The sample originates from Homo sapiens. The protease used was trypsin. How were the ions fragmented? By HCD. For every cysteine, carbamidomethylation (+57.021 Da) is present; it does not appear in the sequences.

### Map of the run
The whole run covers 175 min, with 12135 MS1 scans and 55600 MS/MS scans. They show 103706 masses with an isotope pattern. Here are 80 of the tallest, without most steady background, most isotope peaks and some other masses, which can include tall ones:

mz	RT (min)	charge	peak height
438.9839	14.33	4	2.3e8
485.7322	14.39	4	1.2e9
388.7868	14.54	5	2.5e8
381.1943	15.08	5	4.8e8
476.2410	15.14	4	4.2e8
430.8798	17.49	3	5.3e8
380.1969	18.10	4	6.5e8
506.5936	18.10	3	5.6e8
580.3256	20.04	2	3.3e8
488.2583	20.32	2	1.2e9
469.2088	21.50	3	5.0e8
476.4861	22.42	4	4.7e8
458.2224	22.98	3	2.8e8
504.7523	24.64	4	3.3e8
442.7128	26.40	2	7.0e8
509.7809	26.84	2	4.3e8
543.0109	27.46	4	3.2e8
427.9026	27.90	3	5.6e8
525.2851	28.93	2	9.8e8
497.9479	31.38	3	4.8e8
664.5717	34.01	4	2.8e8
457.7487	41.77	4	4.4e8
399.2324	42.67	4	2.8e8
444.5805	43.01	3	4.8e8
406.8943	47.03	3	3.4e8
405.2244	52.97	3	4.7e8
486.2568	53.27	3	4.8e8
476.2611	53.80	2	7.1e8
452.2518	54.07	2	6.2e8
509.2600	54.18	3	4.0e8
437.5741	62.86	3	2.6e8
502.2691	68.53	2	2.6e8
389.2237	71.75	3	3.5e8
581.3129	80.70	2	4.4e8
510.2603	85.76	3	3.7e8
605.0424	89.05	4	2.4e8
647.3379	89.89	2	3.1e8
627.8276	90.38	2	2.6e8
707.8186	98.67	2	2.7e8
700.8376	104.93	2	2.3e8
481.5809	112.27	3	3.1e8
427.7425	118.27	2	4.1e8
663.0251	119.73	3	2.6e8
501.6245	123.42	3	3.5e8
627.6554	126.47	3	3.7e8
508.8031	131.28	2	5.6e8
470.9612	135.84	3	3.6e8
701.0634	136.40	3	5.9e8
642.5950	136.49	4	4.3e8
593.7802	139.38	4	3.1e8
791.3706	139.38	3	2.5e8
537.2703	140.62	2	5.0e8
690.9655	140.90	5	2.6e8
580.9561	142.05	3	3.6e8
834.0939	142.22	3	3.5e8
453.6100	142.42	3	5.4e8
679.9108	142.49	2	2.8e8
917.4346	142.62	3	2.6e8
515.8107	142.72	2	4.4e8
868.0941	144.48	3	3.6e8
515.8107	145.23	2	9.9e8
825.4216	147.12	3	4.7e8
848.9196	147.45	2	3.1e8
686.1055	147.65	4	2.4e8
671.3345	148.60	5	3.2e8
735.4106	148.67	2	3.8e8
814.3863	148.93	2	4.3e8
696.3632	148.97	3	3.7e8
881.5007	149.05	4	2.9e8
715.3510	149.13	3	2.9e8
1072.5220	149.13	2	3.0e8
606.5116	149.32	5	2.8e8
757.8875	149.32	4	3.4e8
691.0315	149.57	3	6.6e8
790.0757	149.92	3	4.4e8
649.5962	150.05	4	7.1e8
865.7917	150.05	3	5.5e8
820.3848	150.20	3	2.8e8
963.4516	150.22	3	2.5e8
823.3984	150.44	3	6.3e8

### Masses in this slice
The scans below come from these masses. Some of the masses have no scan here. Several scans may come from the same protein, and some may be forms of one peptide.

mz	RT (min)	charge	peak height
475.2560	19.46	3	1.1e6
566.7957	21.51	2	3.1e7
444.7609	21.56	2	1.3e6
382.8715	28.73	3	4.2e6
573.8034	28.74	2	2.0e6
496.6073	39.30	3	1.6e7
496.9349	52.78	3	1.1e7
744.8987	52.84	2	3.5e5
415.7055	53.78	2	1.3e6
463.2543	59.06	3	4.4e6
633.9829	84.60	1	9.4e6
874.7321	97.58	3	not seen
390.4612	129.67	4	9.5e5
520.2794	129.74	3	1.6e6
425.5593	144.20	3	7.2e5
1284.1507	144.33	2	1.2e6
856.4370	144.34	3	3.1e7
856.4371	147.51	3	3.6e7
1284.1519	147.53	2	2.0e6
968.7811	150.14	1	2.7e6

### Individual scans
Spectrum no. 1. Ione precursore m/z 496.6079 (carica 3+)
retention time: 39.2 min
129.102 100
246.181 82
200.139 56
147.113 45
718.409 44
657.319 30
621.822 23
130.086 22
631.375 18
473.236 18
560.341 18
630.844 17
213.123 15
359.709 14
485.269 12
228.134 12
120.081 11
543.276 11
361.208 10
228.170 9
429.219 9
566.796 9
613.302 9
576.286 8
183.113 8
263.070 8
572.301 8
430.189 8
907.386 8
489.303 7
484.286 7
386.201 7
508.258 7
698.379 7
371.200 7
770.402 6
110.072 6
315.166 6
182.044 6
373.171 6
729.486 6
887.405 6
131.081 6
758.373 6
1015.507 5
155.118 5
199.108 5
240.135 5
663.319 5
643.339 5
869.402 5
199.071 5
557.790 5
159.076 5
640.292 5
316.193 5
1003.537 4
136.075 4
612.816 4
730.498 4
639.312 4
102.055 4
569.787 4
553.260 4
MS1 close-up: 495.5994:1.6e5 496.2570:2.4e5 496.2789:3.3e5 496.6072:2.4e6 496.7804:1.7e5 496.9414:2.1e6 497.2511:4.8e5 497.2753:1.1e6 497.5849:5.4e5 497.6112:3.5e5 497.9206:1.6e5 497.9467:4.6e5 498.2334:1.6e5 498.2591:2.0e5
Ion assignments: immonium E = 102.06, y1-H2O = 129.10, y1-NH3 = 130.09, int. SA-CO = 131.08, y1 = 147.11, int. SA = 159.08, a2 = 200.14, b2 = 228.13, y2-H2O = 228.17, y2 = 246.18, int. AKD = 315.17, y6^2+ = 316.19, y7^2+ = 359.71, y3 = 361.21, int. KED = 373.17, int. AAKD = 386.20, b8^2+ = 429.22, b4 = 485.27, y4 = 489.30, y11-H2O^2+ = 557.79, y5 = 560.34, y11^2+ = 566.80, b12-H2O^2+ = 612.82, b12-NH3^2+ = 613.30, b12^2+ = 621.82, y12^2+ = 630.84, y6 = 631.38, b6-H2O = 639.31, b6-NH3 = 640.29, b6 = 657.32, y7 = 718.41, b7 = 770.40, y10 = 1003.54
Candidate peptides:
1. NLKEDGISAAKDVK | 0.99
Further peaks fit a co-eluting peptide: RQGSFSEDVISHK/3 at m/z 497.25, with y4 = 484.29, b5 = 576.29, b6 = 663.32, y6 = 698.38, b8 = 907.39

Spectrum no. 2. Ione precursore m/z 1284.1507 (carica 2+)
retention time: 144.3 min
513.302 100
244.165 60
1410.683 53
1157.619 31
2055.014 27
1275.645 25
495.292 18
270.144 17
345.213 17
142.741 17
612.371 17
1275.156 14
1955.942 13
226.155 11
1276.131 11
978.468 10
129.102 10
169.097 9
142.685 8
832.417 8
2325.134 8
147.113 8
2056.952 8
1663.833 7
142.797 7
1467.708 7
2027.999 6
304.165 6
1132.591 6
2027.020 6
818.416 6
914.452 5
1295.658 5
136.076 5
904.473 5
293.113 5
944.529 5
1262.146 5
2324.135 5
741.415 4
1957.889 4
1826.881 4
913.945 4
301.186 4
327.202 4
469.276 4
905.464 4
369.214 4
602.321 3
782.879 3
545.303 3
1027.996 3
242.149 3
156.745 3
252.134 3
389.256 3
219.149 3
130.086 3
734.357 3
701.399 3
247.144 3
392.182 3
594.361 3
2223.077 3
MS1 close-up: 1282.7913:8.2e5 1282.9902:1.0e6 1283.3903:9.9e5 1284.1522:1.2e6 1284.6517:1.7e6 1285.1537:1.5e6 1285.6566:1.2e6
Ion assignments: y1-H2O = 129.10, y1-NH3 = 130.09, immonium Y = 136.08, y1 = 147.11, int. PA = 169.10, a2 = 219.15, y2-H2O = 226.16, int. LQ = 242.15, y2 = 244.17, b2 = 247.14, int. PAT-H2O = 252.13, int. PAT = 270.14, int. YE = 293.11, b3 = 304.17, y3-H2O = 327.20, y3 = 345.21, int. VPAT = 369.21, int. VYE = 392.18, y5-H2O = 495.29, y5 = 513.30, b5 = 545.30, y6-H2O = 594.36, b6 = 602.32, y6 = 612.37, b7 = 701.40, b14^2+ = 734.36, y7 = 741.42, b15^2+ = 782.88, b16^2+ = 832.42, y8 = 904.47, b17^2+ = 913.95, b17^2+ isotope = 914.45, b9 = 944.53, b18^2+ = 978.47, b19^2+ = 1028.00, b11 = 1132.59, y11 = 1157.62, parent-H2O^2+ = 1275.16, parent-NH3^2+ = 1275.65, b12 = 1295.66, b13 = 1410.68, b14 = 1467.71, b16 = 1663.83, b17 = 1826.88, b18 = 1955.94, b19 = 2055.01, b21 = 2223.08, b22 = 2324.14, b22 isotope = 2325.13
Candidate peptides:
1. VFGLQGVSRGMYDGPVYEVPATPK | 0.99

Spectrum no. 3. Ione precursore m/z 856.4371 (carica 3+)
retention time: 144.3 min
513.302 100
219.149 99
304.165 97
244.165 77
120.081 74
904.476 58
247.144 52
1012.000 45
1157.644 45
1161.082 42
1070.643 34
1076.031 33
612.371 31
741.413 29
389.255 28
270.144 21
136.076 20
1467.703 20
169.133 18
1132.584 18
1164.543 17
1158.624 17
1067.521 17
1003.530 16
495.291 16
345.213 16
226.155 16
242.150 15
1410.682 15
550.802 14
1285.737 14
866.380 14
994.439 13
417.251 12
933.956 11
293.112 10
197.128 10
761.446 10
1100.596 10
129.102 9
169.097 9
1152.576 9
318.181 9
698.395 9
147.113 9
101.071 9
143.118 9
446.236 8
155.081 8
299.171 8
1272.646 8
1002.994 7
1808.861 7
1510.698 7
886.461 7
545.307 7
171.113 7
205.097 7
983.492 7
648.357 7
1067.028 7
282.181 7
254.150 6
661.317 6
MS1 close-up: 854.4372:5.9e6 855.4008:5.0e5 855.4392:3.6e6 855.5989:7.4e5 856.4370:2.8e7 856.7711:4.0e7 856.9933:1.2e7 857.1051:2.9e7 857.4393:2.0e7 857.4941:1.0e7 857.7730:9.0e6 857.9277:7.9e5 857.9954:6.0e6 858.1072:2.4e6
The same neutral mass as scan 2, at another charge and at about the same time. The peaks in common include scan 2's b14, y1, y2, y3, y5, y6, y7 and y8.
Ion assignments: immonium Q = 101.07, immonium F = 120.08, y1-H2O = 129.10, immonium Y = 136.08, int. GL-CO = 143.12, y1 = 147.11, int. GP = 155.08, int. PA = 169.10, int. PV-CO = 169.13, int. GL = 171.11, int. PV = 197.13, int. FG = 205.10, a2 = 219.15, y2-H2O = 226.16, int. LQ = 242.15, y2 = 244.17, b2 = 247.14, int. GPV = 254.15, int. PAT = 270.14, int. YE = 293.11, int. GLQ = 299.17, b3 = 304.17, int. FGL = 318.18, y3 = 345.21, a4 = 389.26, b4 = 417.25, int. FGLQ = 446.24, y5-H2O = 495.29, y5 = 513.30, b5 = 545.31, y10^2+ = 550.80, y6 = 612.37, y7 = 741.41, y8-H2O = 886.46, y8 = 904.48, y17^2+ = 933.96, y18^2+ = 983.49, y19-H2O^2+ = 1002.99, y19^2+ = 1012.00, y20-H2O^2+ = 1067.03, b20-H2O^2+ = 1067.52, y20^2+ = 1076.03, y10 = 1100.60, b11 = 1132.58, y22-NH3^2+ = 1152.58, y22^2+ = 1161.08, y12 = 1272.65, b13 = 1410.68, b14 = 1467.70, b17-H2O = 1808.86
Candidate peptides:
1. VFGLQGVSRGMYDGPVYEVPATPK | 0.99

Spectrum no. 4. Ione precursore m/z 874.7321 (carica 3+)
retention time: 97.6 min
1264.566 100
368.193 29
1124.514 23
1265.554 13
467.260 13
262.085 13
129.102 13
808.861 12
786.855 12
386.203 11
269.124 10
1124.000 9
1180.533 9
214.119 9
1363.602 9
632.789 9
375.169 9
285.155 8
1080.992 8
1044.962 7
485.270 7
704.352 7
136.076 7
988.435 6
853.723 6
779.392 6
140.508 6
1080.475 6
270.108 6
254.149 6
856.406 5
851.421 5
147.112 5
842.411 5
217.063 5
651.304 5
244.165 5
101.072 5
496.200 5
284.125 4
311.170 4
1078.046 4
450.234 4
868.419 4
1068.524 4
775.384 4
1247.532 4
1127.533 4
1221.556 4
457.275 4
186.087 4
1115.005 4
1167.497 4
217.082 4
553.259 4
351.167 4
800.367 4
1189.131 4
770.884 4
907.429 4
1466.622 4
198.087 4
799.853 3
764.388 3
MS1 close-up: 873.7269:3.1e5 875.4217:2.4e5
Ion assignments: y1-H2O = 129.10, immonium Y = 136.08, y1 = 147.11, b2-CH4SO = 198.09, b2 = 262.09, b3-CH4SO = 311.17, b3 = 375.17, y5 = 651.30, y6 = 764.39, y7 = 851.42, y15^2+ = 988.44, y16^2+ = 1044.96, y17^2+ = 1080.48, y18-H2O^2+ = 1115.01, y18^2+ = 1124.00, y19^2+ = 1180.53
Candidate peptides:
1. M[Oxidation]NLSAIQDREICCYSISCKEK via the M+1 peak | 0.90

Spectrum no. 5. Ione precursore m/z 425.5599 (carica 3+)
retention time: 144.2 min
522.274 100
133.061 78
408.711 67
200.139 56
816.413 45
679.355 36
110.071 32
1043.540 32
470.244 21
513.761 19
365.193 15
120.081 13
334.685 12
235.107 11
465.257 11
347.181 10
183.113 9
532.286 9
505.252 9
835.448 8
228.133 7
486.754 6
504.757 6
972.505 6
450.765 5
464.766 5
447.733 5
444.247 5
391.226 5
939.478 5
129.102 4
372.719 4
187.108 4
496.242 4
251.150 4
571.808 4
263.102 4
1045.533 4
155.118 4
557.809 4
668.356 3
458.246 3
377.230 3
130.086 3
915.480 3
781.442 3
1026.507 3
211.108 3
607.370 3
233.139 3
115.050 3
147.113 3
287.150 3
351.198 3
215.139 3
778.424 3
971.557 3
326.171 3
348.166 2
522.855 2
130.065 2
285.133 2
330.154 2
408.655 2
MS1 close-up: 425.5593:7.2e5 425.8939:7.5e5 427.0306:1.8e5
Ion assignments: immonium H = 110.07, y2-H2O = 115.05, immonium F = 120.08, y2 = 133.06, a2 = 200.14, b2-NH3 = 211.11, b2 = 228.13, int. FD-CO = 235.11, int. LH = 251.15, int. FD = 263.10, int. HF = 285.13, b5-NH3^2+ = 326.17, b5^2+ = 334.69, b3-H2O = 347.18, b3-NH3 = 348.17, b3 = 365.19, b6^2+ = 391.23, b8-NH3^2+ = 513.76, b8^2+ = 522.27, int. RLFD = 532.29, b9^2+ = 571.81, b5 = 668.36, b6 = 781.44, b8-NH3 = 1026.51, b8 = 1043.54
Candidate peptides:
1. NLHFRLFDVGG | 0.99

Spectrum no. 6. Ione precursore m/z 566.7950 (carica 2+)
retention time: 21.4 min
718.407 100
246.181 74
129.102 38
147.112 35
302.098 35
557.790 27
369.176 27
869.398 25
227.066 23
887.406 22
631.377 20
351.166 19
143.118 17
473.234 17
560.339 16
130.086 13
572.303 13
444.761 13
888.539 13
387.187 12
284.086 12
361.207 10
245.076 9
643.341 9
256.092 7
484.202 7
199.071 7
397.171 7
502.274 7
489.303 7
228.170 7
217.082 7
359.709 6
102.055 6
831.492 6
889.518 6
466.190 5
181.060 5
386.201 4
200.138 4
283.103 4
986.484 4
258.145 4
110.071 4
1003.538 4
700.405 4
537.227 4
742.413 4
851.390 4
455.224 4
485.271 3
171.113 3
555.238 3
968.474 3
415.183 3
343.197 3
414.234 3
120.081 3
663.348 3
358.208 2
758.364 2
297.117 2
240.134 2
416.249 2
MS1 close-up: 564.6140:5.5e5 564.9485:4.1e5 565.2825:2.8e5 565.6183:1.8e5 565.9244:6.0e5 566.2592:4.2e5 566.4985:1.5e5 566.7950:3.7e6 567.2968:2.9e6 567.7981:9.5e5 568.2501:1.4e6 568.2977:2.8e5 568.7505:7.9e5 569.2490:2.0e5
Compared with scan 1, the neutral mass is about 355.23 Da lighter. Shared peaks include that scan's y2, y3, y4, y5, y6, y7, y7^2+ and y10. Moved by the same mass: scan 1's b6 to 302.10 (b3 here), b7 to 415.18 (b4 here).
Ion assignments: a1 = 102.06, y1-H2O = 129.10, y1-NH3 = 130.09, int. GI-CO = 143.12, y1 = 147.11, int. GI = 171.11, int. AK = 200.14, a2 = 217.08, b2-H2O = 227.07, y2-H2O = 228.17, int. GIS-H2O = 240.13, b2 = 245.08, y2 = 246.18, int. GIS = 258.15, b3-H2O = 284.09, b3 = 302.10, y3-H2O = 343.20, int. SAAK = 358.21, y7^2+ = 359.71, y3 = 361.21, int. AAKD = 386.20, a4 = 387.19, b4-H2O = 397.17, int. AKDV = 414.23, b4 = 415.18, y8^2+ = 416.25, y9^2+ = 444.76, b5-H2O = 484.20, y4 = 489.30, y10^2+ = 502.27, b6-H2O = 555.24, parent-H2O^2+ = 557.79, y5 = 560.34, y6 = 631.38, y7 = 718.41, y8 = 831.49, b9-H2O = 869.40, b9 = 887.41, b10-H2O = 968.47, b10 = 986.48, y10 = 1003.54
Candidate peptides:
1. EDGISAAKDVK | 0.99

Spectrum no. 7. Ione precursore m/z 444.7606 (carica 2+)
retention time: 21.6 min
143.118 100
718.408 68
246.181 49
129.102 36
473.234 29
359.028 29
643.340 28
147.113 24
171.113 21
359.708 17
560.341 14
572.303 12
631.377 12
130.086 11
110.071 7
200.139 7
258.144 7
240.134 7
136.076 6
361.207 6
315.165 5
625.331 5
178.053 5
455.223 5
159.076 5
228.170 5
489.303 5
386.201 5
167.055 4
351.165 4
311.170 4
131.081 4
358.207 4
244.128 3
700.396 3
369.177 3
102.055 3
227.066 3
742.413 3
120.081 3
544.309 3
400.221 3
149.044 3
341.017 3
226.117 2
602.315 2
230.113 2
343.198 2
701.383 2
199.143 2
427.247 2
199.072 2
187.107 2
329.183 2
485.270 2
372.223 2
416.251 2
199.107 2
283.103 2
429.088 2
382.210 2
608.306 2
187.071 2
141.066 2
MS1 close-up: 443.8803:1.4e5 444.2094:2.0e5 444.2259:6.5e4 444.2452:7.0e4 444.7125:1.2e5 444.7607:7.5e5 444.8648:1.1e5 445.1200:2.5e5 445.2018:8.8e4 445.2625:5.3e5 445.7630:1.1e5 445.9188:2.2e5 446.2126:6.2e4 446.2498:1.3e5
Against scan 6, the neutral mass is about 244.07 Da lighter. The peaks in common include that scan's y2, y3, y4, y5, y6, y7, y7^2+ and y8^2+. Shifted by that mass: that scan's b4 to 171.11 (b2 here), b9 to 643.34 (b7 here), b10 to 742.41 (b8 here).
Ion assignments: y1-H2O = 129.10, y1-NH3 = 130.09, int. SA-CO = 131.08, int. SA-H2O = 141.07, a2 = 143.12, y1 = 147.11, int. SA = 159.08, b2 = 171.11, int. AK = 200.14, y2-H2O = 228.17, int. SAA = 230.11, b3-H2O = 240.13, int. KD = 244.13, y2 = 246.18, b3 = 258.14, b4-H2O = 311.17, int. AKD = 315.17, b4 = 329.18, y3-H2O = 343.20, int. SAAK = 358.21, y7^2+ = 359.71, y3 = 361.21, a5 = 372.22, b5-H2O = 382.21, int. AAKD = 386.20, b5 = 400.22, y8^2+ = 416.25, y4 = 489.30, y5 = 560.34, b7-H2O = 625.33, y6 = 631.38, b7 = 643.34, y7-H2O = 700.40, y7-NH3 = 701.38, y7 = 718.41, b8 = 742.41
Candidate peptides:
1. GISAAKDVK | 0.99

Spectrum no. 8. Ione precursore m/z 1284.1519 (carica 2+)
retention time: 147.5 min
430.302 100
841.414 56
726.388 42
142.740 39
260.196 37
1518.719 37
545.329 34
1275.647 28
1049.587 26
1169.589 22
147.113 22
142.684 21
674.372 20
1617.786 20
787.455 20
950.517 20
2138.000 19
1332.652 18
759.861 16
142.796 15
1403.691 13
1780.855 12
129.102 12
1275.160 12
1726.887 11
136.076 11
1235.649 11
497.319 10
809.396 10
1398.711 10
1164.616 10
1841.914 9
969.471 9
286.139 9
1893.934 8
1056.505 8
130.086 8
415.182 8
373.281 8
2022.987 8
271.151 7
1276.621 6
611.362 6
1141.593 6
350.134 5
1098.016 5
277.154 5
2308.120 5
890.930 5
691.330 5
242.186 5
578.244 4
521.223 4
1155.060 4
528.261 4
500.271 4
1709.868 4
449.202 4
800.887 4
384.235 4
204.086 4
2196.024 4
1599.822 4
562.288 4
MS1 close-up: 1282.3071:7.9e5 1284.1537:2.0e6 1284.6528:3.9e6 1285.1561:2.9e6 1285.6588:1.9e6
Ion assignments: y1-H2O = 129.10, y1-NH3 = 130.09, immonium Y = 136.08, y1 = 147.11, y2-H2O = 242.19, y2 = 260.20, b3 = 271.15, int. LY = 277.15, int. ADV = 286.14, int. YAD = 350.13, y3 = 373.28, b4 = 384.24, int. LEDG = 415.18, y4 = 430.30, int. YADV = 449.20, b5 = 497.32, int. YLED = 521.22, y5 = 545.33, b6 = 611.36, y6 = 674.37, b7 = 726.39, b14^2+ = 759.86, y7 = 787.46, b15-NH3^2+ = 800.89, b15^2+ = 809.40, b8 = 841.41, b16^2+ = 890.93, y8 = 950.52, b9 = 969.47, y9 = 1049.59, b10 = 1056.51, b20^2+ = 1098.02, a11 = 1141.59, y10 = 1164.62, b11 = 1169.59, y11 = 1235.65, parent-NH3^2+ = 1275.65, b12 = 1332.65, y12 = 1398.71, b13 = 1403.69, b14 = 1518.72, b15 = 1617.79, y15-NH3 = 1709.87, y15 = 1726.89, b16 = 1780.86, y16 = 1841.91, b17 = 1893.93, b18 = 2022.99, b19 = 2138.00, b21 = 2308.12
Candidate peptides:
1. GGRIINDDQSLYADVYLEDGLIK | 0.99

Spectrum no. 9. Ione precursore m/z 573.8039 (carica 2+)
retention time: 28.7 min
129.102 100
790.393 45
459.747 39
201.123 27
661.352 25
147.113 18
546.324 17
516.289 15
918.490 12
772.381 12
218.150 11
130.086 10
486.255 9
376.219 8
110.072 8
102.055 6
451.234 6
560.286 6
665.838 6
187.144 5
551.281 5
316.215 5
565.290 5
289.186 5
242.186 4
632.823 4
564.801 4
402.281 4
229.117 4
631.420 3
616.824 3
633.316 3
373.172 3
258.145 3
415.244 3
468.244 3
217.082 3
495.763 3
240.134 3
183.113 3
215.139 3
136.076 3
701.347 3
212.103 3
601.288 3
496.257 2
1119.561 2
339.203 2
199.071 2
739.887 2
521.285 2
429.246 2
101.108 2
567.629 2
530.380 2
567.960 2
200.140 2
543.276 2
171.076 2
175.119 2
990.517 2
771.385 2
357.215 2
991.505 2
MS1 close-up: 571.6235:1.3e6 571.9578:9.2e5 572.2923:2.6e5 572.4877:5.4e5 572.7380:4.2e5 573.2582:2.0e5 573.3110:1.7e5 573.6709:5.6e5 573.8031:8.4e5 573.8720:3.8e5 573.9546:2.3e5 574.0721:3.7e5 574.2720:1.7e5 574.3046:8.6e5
Ion assignments: immonium K = 101.11, immonium E = 102.06, y1-H2O = 129.10, y1-NH3 = 130.09, y1 = 147.11, y2-H2O = 200.14, a2 = 201.12, y2 = 218.15, b2 = 229.12, int. KE-H2O = 240.13, int. LK = 242.19, int. KE = 258.15, y3 = 289.19, b3-H2O = 339.20, b3 = 357.22, int. KED = 373.17, y4 = 376.22, y9-NH3^2+ = 451.23, y9^2+ = 459.75, b4-H2O = 468.24, b4 = 486.26, y10^2+ = 516.29, y6 = 546.32, parent-H2O^2+ = 564.80, parent-NH3^2+ = 565.29, b5 = 601.29, y7 = 661.35, b7 = 771.39, y8-H2O = 772.38, y8 = 790.39, y9 = 918.49
Candidate peptides:
1. N[Deamidated]LKEDGISAAK | 0.99

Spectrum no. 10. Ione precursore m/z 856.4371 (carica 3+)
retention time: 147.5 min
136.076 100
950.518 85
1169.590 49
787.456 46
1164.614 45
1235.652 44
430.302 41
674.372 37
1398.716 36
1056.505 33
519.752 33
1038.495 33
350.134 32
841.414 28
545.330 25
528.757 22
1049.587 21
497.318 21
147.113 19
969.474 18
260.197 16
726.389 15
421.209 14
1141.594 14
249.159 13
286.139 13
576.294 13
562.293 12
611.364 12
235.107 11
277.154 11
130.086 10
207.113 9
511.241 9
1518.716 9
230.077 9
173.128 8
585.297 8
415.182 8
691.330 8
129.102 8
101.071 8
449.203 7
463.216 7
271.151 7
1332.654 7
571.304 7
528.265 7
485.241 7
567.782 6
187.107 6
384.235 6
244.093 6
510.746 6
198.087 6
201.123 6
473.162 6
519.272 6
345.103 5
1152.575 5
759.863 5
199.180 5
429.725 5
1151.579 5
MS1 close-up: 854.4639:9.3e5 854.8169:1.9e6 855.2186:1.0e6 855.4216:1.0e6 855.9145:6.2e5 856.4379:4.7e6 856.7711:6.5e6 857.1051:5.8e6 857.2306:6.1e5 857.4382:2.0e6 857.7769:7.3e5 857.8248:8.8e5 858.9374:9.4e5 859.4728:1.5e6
Same neutral mass as scan 8, at another charge and at about the same time. Shared peaks include that scan's y5, y6, y7, y8, y9, y10, y11 and y12.
Ion assignments: immonium Q = 101.07, y1-H2O = 129.10, y1-NH3 = 130.09, immonium Y = 136.08, y1 = 147.11, int. SL-CO = 173.13, int. SL = 201.12, int. YA-CO = 207.11, int. ND = 230.08, int. YA = 235.11, int. DQ = 244.09, int. LY-CO = 249.16, y2 = 260.20, b3 = 271.15, int. LY = 277.15, int. ADV = 286.14, int. NDD = 345.10, int. YAD = 350.13, b4 = 384.24, int. LEDG = 415.18, b8^2+ = 421.21, y4 = 430.30, int. YADV = 449.20, int. LYAD = 463.22, int. NDDQ = 473.16, b9^2+ = 485.24, b5 = 497.32, b10-H2O^2+ = 519.75, b10^2+ = 528.76, y5 = 545.33, b11-H2O^2+ = 576.29, b11^2+ = 585.30, b6 = 611.36, y6 = 674.37, b7 = 726.39, b14^2+ = 759.86, y7 = 787.46, b8 = 841.41, y8 = 950.52, b9 = 969.47, b10-H2O = 1038.50, y9 = 1049.59, b10 = 1056.51, a11 = 1141.59, b11-H2O = 1151.58, b11-H2O isotope = 1152.58, y10 = 1164.61, b11 = 1169.59, y11 = 1235.65, b12 = 1332.65, y12 = 1398.72, b14 = 1518.72
Candidate peptides:
1. GGRIINDDQSLYADVYLEDGLIK | 0.99

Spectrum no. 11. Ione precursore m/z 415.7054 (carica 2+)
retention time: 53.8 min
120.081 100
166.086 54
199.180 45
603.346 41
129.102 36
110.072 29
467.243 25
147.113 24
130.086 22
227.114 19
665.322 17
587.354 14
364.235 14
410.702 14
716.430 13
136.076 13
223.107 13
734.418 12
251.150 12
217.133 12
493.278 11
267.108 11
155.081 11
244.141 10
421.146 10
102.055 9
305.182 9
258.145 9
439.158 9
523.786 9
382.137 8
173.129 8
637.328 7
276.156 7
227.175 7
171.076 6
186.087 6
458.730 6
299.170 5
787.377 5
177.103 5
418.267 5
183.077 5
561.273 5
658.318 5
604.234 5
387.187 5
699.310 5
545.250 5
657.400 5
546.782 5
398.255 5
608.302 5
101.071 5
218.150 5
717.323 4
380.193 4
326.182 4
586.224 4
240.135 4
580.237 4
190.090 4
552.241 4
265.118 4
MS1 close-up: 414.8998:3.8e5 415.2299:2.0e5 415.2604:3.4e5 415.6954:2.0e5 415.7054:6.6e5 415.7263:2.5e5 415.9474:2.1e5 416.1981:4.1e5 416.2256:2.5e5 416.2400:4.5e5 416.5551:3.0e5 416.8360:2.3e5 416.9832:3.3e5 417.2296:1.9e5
Ion assignments: immonium E = 102.06, immonium H = 110.07, immonium F = 120.08, y1 = 166.09, a2 = 199.18, y2 = 223.11, b2 = 227.18, b3 = 364.24, int. IHE = 380.19, int. HED = 382.14, int. HEDG = 439.16, b4 = 493.28, y5-H2O = 586.22, y5 = 604.23, b5 = 608.30, a6 = 637.33, b6 = 665.32, y6-H2O = 699.31, y6 = 717.32
Candidate peptides:
1. IIHEDGF | 0.98

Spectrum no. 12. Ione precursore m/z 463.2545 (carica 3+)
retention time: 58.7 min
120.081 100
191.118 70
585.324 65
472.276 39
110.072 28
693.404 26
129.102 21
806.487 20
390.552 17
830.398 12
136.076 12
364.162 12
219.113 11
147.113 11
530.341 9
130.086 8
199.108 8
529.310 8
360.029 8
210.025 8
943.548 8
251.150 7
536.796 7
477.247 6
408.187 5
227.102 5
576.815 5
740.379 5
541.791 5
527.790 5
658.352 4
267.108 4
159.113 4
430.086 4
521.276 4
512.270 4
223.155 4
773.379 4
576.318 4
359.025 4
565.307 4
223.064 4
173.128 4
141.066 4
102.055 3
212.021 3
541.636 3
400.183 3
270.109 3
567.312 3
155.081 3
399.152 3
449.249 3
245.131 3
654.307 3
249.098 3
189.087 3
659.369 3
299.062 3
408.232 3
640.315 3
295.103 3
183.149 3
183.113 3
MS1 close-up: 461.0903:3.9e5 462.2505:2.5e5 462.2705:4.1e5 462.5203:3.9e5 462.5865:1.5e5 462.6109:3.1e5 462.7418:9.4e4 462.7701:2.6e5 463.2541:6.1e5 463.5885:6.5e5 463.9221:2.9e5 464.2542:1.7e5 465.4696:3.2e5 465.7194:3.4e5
Ion assignments: immonium E = 102.06, immonium H = 110.07, immonium F = 120.08, y1-H2O = 129.10, y1-NH3 = 130.09, immonium Y = 136.08, y1 = 147.11, a2 = 191.12, int. PE-CO = 199.11, b2 = 219.11, int. HL-CO = 223.16, int. PE = 227.10, int. EH-H2O = 249.10, int. HL = 251.15, int. EH = 267.11, int. PEH = 364.16, y9^3+ = 390.55, y7^2+ = 472.28, int. PEHL = 477.25, y8-H2O^2+ = 527.79, y4 = 530.34, y8^2+ = 536.80, y9-H2O^2+ = 576.32, y9-NH3^2+ = 576.82, y9^2+ = 585.32, y5 = 693.40, y6 = 806.49, y7 = 943.55
Candidate peptides:
1. AFPEHLYQRVK | 0.99

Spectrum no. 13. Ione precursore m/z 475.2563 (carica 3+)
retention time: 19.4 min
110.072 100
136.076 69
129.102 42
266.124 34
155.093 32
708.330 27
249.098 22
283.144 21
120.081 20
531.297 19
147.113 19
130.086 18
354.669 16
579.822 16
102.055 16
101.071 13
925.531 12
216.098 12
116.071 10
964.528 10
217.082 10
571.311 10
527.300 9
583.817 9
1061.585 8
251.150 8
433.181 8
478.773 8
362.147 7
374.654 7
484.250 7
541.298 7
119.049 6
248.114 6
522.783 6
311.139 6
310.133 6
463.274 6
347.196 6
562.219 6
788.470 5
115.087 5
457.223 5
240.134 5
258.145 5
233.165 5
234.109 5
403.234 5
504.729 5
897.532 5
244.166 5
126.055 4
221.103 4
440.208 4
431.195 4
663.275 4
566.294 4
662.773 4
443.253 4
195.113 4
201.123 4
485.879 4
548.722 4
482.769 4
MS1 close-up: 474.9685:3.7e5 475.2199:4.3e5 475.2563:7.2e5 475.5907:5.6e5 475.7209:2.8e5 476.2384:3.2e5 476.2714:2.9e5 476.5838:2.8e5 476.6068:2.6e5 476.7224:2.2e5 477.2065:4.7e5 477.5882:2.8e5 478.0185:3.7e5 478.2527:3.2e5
Ion assignments: immonium Q = 101.07, immonium H = 110.07, y2-H2O = 216.10, y2-NH3 = 217.08, y2 = 234.11, b2-H2O = 248.11, b2-NH3 = 249.10, b2 = 266.12, y8^2+ = 482.77, y4 = 484.25, y9-NH3^2+ = 522.78, b9^2+ = 527.30, y9^2+ = 531.30, y10-NH3^2+ = 571.31, y10^2+ = 579.82, y8 = 964.53, y9 = 1061.59
Candidate peptides:
1. HQPPPIRNLHQS | 0.99

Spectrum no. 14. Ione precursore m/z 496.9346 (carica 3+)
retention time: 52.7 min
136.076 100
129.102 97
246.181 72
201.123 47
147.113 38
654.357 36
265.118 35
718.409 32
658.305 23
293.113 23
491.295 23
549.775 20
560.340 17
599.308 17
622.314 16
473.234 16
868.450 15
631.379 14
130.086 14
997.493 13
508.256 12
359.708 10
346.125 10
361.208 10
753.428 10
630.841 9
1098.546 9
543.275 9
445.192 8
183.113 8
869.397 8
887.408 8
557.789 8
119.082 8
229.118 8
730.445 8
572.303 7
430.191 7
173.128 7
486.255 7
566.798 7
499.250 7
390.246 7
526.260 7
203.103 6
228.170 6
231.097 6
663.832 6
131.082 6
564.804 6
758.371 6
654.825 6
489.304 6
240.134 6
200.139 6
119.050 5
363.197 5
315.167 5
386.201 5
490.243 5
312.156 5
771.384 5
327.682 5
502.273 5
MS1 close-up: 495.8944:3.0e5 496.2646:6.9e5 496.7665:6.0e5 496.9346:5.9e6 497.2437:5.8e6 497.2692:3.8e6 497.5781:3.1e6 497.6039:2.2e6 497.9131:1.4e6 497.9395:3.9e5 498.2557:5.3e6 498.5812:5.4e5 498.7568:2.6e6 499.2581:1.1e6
Relative to scan 1, the neutral mass is about 0.98 Da heavier. Recurring here: that scan's y3, y4, y5, y6, y7, y7^2+, y11^2+ and y12^2+. Shifted by that mass, divided by the ion's charge: scan 1's b2 to 229.12, b4 to 486.26, b6 to 658.31, b7 to 771.38, b12^2+ to 622.31.
Ion assignments: y1-H2O = 129.10, y1-NH3 = 130.09, y1 = 147.11, a2 = 201.12, y2-H2O = 228.17, b2 = 229.12, y2 = 246.18, int. AKD = 315.17, y7^2+ = 359.71, y3 = 361.21, b7^2+ = 386.20, int. KEDG = 430.19, b4 = 486.26, y4 = 489.30, y10^2+ = 502.27, y11-H2O^2+ = 557.79, y5 = 560.34, b11^2+ = 564.80, y11^2+ = 566.80, b12^2+ = 622.31, y12^2+ = 630.84, y6 = 631.38, b6 = 658.31, y7 = 718.41, b7 = 771.38
Candidate peptides:
1. N[Deamidated]LKEDGISAAKDVK | 0.98

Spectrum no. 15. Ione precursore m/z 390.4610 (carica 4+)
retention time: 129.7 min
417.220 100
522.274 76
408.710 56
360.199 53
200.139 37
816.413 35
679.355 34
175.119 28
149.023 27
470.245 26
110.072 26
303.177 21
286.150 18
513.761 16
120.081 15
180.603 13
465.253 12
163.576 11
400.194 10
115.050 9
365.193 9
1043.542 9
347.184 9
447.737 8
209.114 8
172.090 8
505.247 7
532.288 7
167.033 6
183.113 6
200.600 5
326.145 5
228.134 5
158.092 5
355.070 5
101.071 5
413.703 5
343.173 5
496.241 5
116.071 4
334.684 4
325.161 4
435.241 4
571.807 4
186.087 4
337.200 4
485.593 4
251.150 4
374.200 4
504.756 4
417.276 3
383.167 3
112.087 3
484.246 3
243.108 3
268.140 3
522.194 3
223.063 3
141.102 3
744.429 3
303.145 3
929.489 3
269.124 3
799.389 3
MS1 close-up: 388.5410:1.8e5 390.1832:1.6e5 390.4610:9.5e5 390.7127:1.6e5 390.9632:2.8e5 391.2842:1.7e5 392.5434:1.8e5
Compared with scan 5, the neutral mass is about 284.16 Da heavier. The peaks in common include scan 5's b2, b3, b5^2+, b8, b8^2+ and b9^2+. Moved by the same mass: scan 5's y2 to 417.22 (y4 here).
Ion assignments: immonium Q = 101.07, immonium H = 110.07, immonium R-NH3 = 112.09, int. GG = 115.05, immonium F = 120.08, y1-NH3 = 158.09, y3-NH3^2+ = 172.09, y1 = 175.12, y3^2+ = 180.60, int. GQ = 186.09, a2 = 200.14, y4-NH3^2+ = 200.60, y4^2+ = 209.11, b2 = 228.13, int. GGQ = 243.11, int. LH = 251.15, y2-NH3 = 286.15, y2 = 303.18, b5^2+ = 334.68, a3 = 337.20, y3-NH3 = 343.17, b3-H2O = 347.18, y3 = 360.20, b3 = 365.19, y4-NH3 = 400.19, y4 = 417.22, b8-NH3^2+ = 513.76, b8^2+ = 522.27, int. RLFD = 532.29, b9^2+ = 571.81, b8 = 1043.54
Candidate peptides:
1. NLHFRLFDVGGQR | 0.99

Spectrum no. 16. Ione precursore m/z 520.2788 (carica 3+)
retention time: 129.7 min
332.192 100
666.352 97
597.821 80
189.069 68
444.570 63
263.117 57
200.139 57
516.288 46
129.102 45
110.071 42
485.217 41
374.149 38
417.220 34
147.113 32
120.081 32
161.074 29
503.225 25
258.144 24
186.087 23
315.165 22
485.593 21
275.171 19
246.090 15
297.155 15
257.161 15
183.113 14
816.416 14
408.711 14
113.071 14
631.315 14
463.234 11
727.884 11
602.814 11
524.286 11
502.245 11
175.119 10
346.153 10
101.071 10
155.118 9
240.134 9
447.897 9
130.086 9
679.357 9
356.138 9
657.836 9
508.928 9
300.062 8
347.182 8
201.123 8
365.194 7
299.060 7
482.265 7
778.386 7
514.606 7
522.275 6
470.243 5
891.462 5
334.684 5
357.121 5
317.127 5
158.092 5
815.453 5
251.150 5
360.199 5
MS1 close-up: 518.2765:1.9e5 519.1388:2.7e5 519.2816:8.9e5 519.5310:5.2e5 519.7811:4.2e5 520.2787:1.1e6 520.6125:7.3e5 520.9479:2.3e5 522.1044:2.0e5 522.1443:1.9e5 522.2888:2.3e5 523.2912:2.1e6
Same neutral mass as scan 15, at another charge and at about the same time. The peaks in common include scan 15's b3, b5^2+, b8^2+, y1, y3 and y4.
Ion assignments: immonium Q = 101.07, immonium H = 110.07, immonium F = 120.08, y1-NH3 = 158.09, y1 = 175.12, a2 = 200.14, b5^2+ = 334.68, b3-H2O = 347.18, y3 = 360.20, b3 = 365.19, y4 = 417.22, y11^3+ = 444.57, y12^3+ = 482.27, parent-NH3^3+ = 514.61, y5 = 516.29, b8^2+ = 522.28, y9^2+ = 524.29, y10^2+ = 597.82, y6 = 631.32, y11-NH3^2+ = 657.84, y11^2+ = 666.35, y7 = 778.39, y8 = 891.46
Candidate peptides:
1. NLHFRLFDVGGQR | 0.99

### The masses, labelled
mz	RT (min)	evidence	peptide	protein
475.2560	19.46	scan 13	HQPPPIRNLHQS	CRMP1
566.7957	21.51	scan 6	EDGISAAKDVK	GNAO1
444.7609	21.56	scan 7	GISAAKDVK	GNAO1
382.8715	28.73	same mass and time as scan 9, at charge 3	N[Deamidated]LKEDGISAAK	GNAO1
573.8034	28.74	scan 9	N[Deamidated]LKEDGISAAK	GNAO1
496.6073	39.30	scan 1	NLKEDGISAAKDVK	GNAO1
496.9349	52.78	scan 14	N[Deamidated]LKEDGISAAKDVK	GNAO1
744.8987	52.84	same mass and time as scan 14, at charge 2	N[Deamidated]LKEDGISAAKDVK	GNAO1
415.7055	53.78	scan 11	IIHEDGF	GNAO1
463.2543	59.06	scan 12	AFPEHLYQRVK	CRMP1
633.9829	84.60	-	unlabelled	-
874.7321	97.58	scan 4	M[Oxidation]NLSAIQDREICCYSISCKEK via the M+1 peak	ARL8B (or a close relative)
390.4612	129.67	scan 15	NLHFRLFDVGGQR	GNAO1
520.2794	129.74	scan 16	NLHFRLFDVGGQR	GNAO1
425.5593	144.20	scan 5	NLHFRLFDVGG	GNAO1
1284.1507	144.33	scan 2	VFGLQGVSRGMYDGPVYEVPATPK	CRMP1
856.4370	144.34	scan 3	VFGLQGVSRGMYDGPVYEVPATPK	CRMP1
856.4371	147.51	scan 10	GGRIINDDQSLYADVYLEDGLIK	CRMP1
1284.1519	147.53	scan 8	GGRIINDDQSLYADVYLEDGLIK	CRMP1
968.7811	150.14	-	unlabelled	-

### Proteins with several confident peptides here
- Scans 1, 5, 6, 7, 9, 11, 14, 15 and 16: 7 peptides of Guanine nucleotide-binding protein G(o) subunit alpha (GNAO1, P09471). These scans cover residues 22-35, 55-61 and 194-206 of its 354 residues.
- Scans 2, 3, 8, 10, 12 and 13: 4 peptides of Dihydropyrimidinase-related protein 1 (CRMP1, Q14194). These scans cover residues 21-43, 473-483, 488-511 and 526-537 of its 572 residues.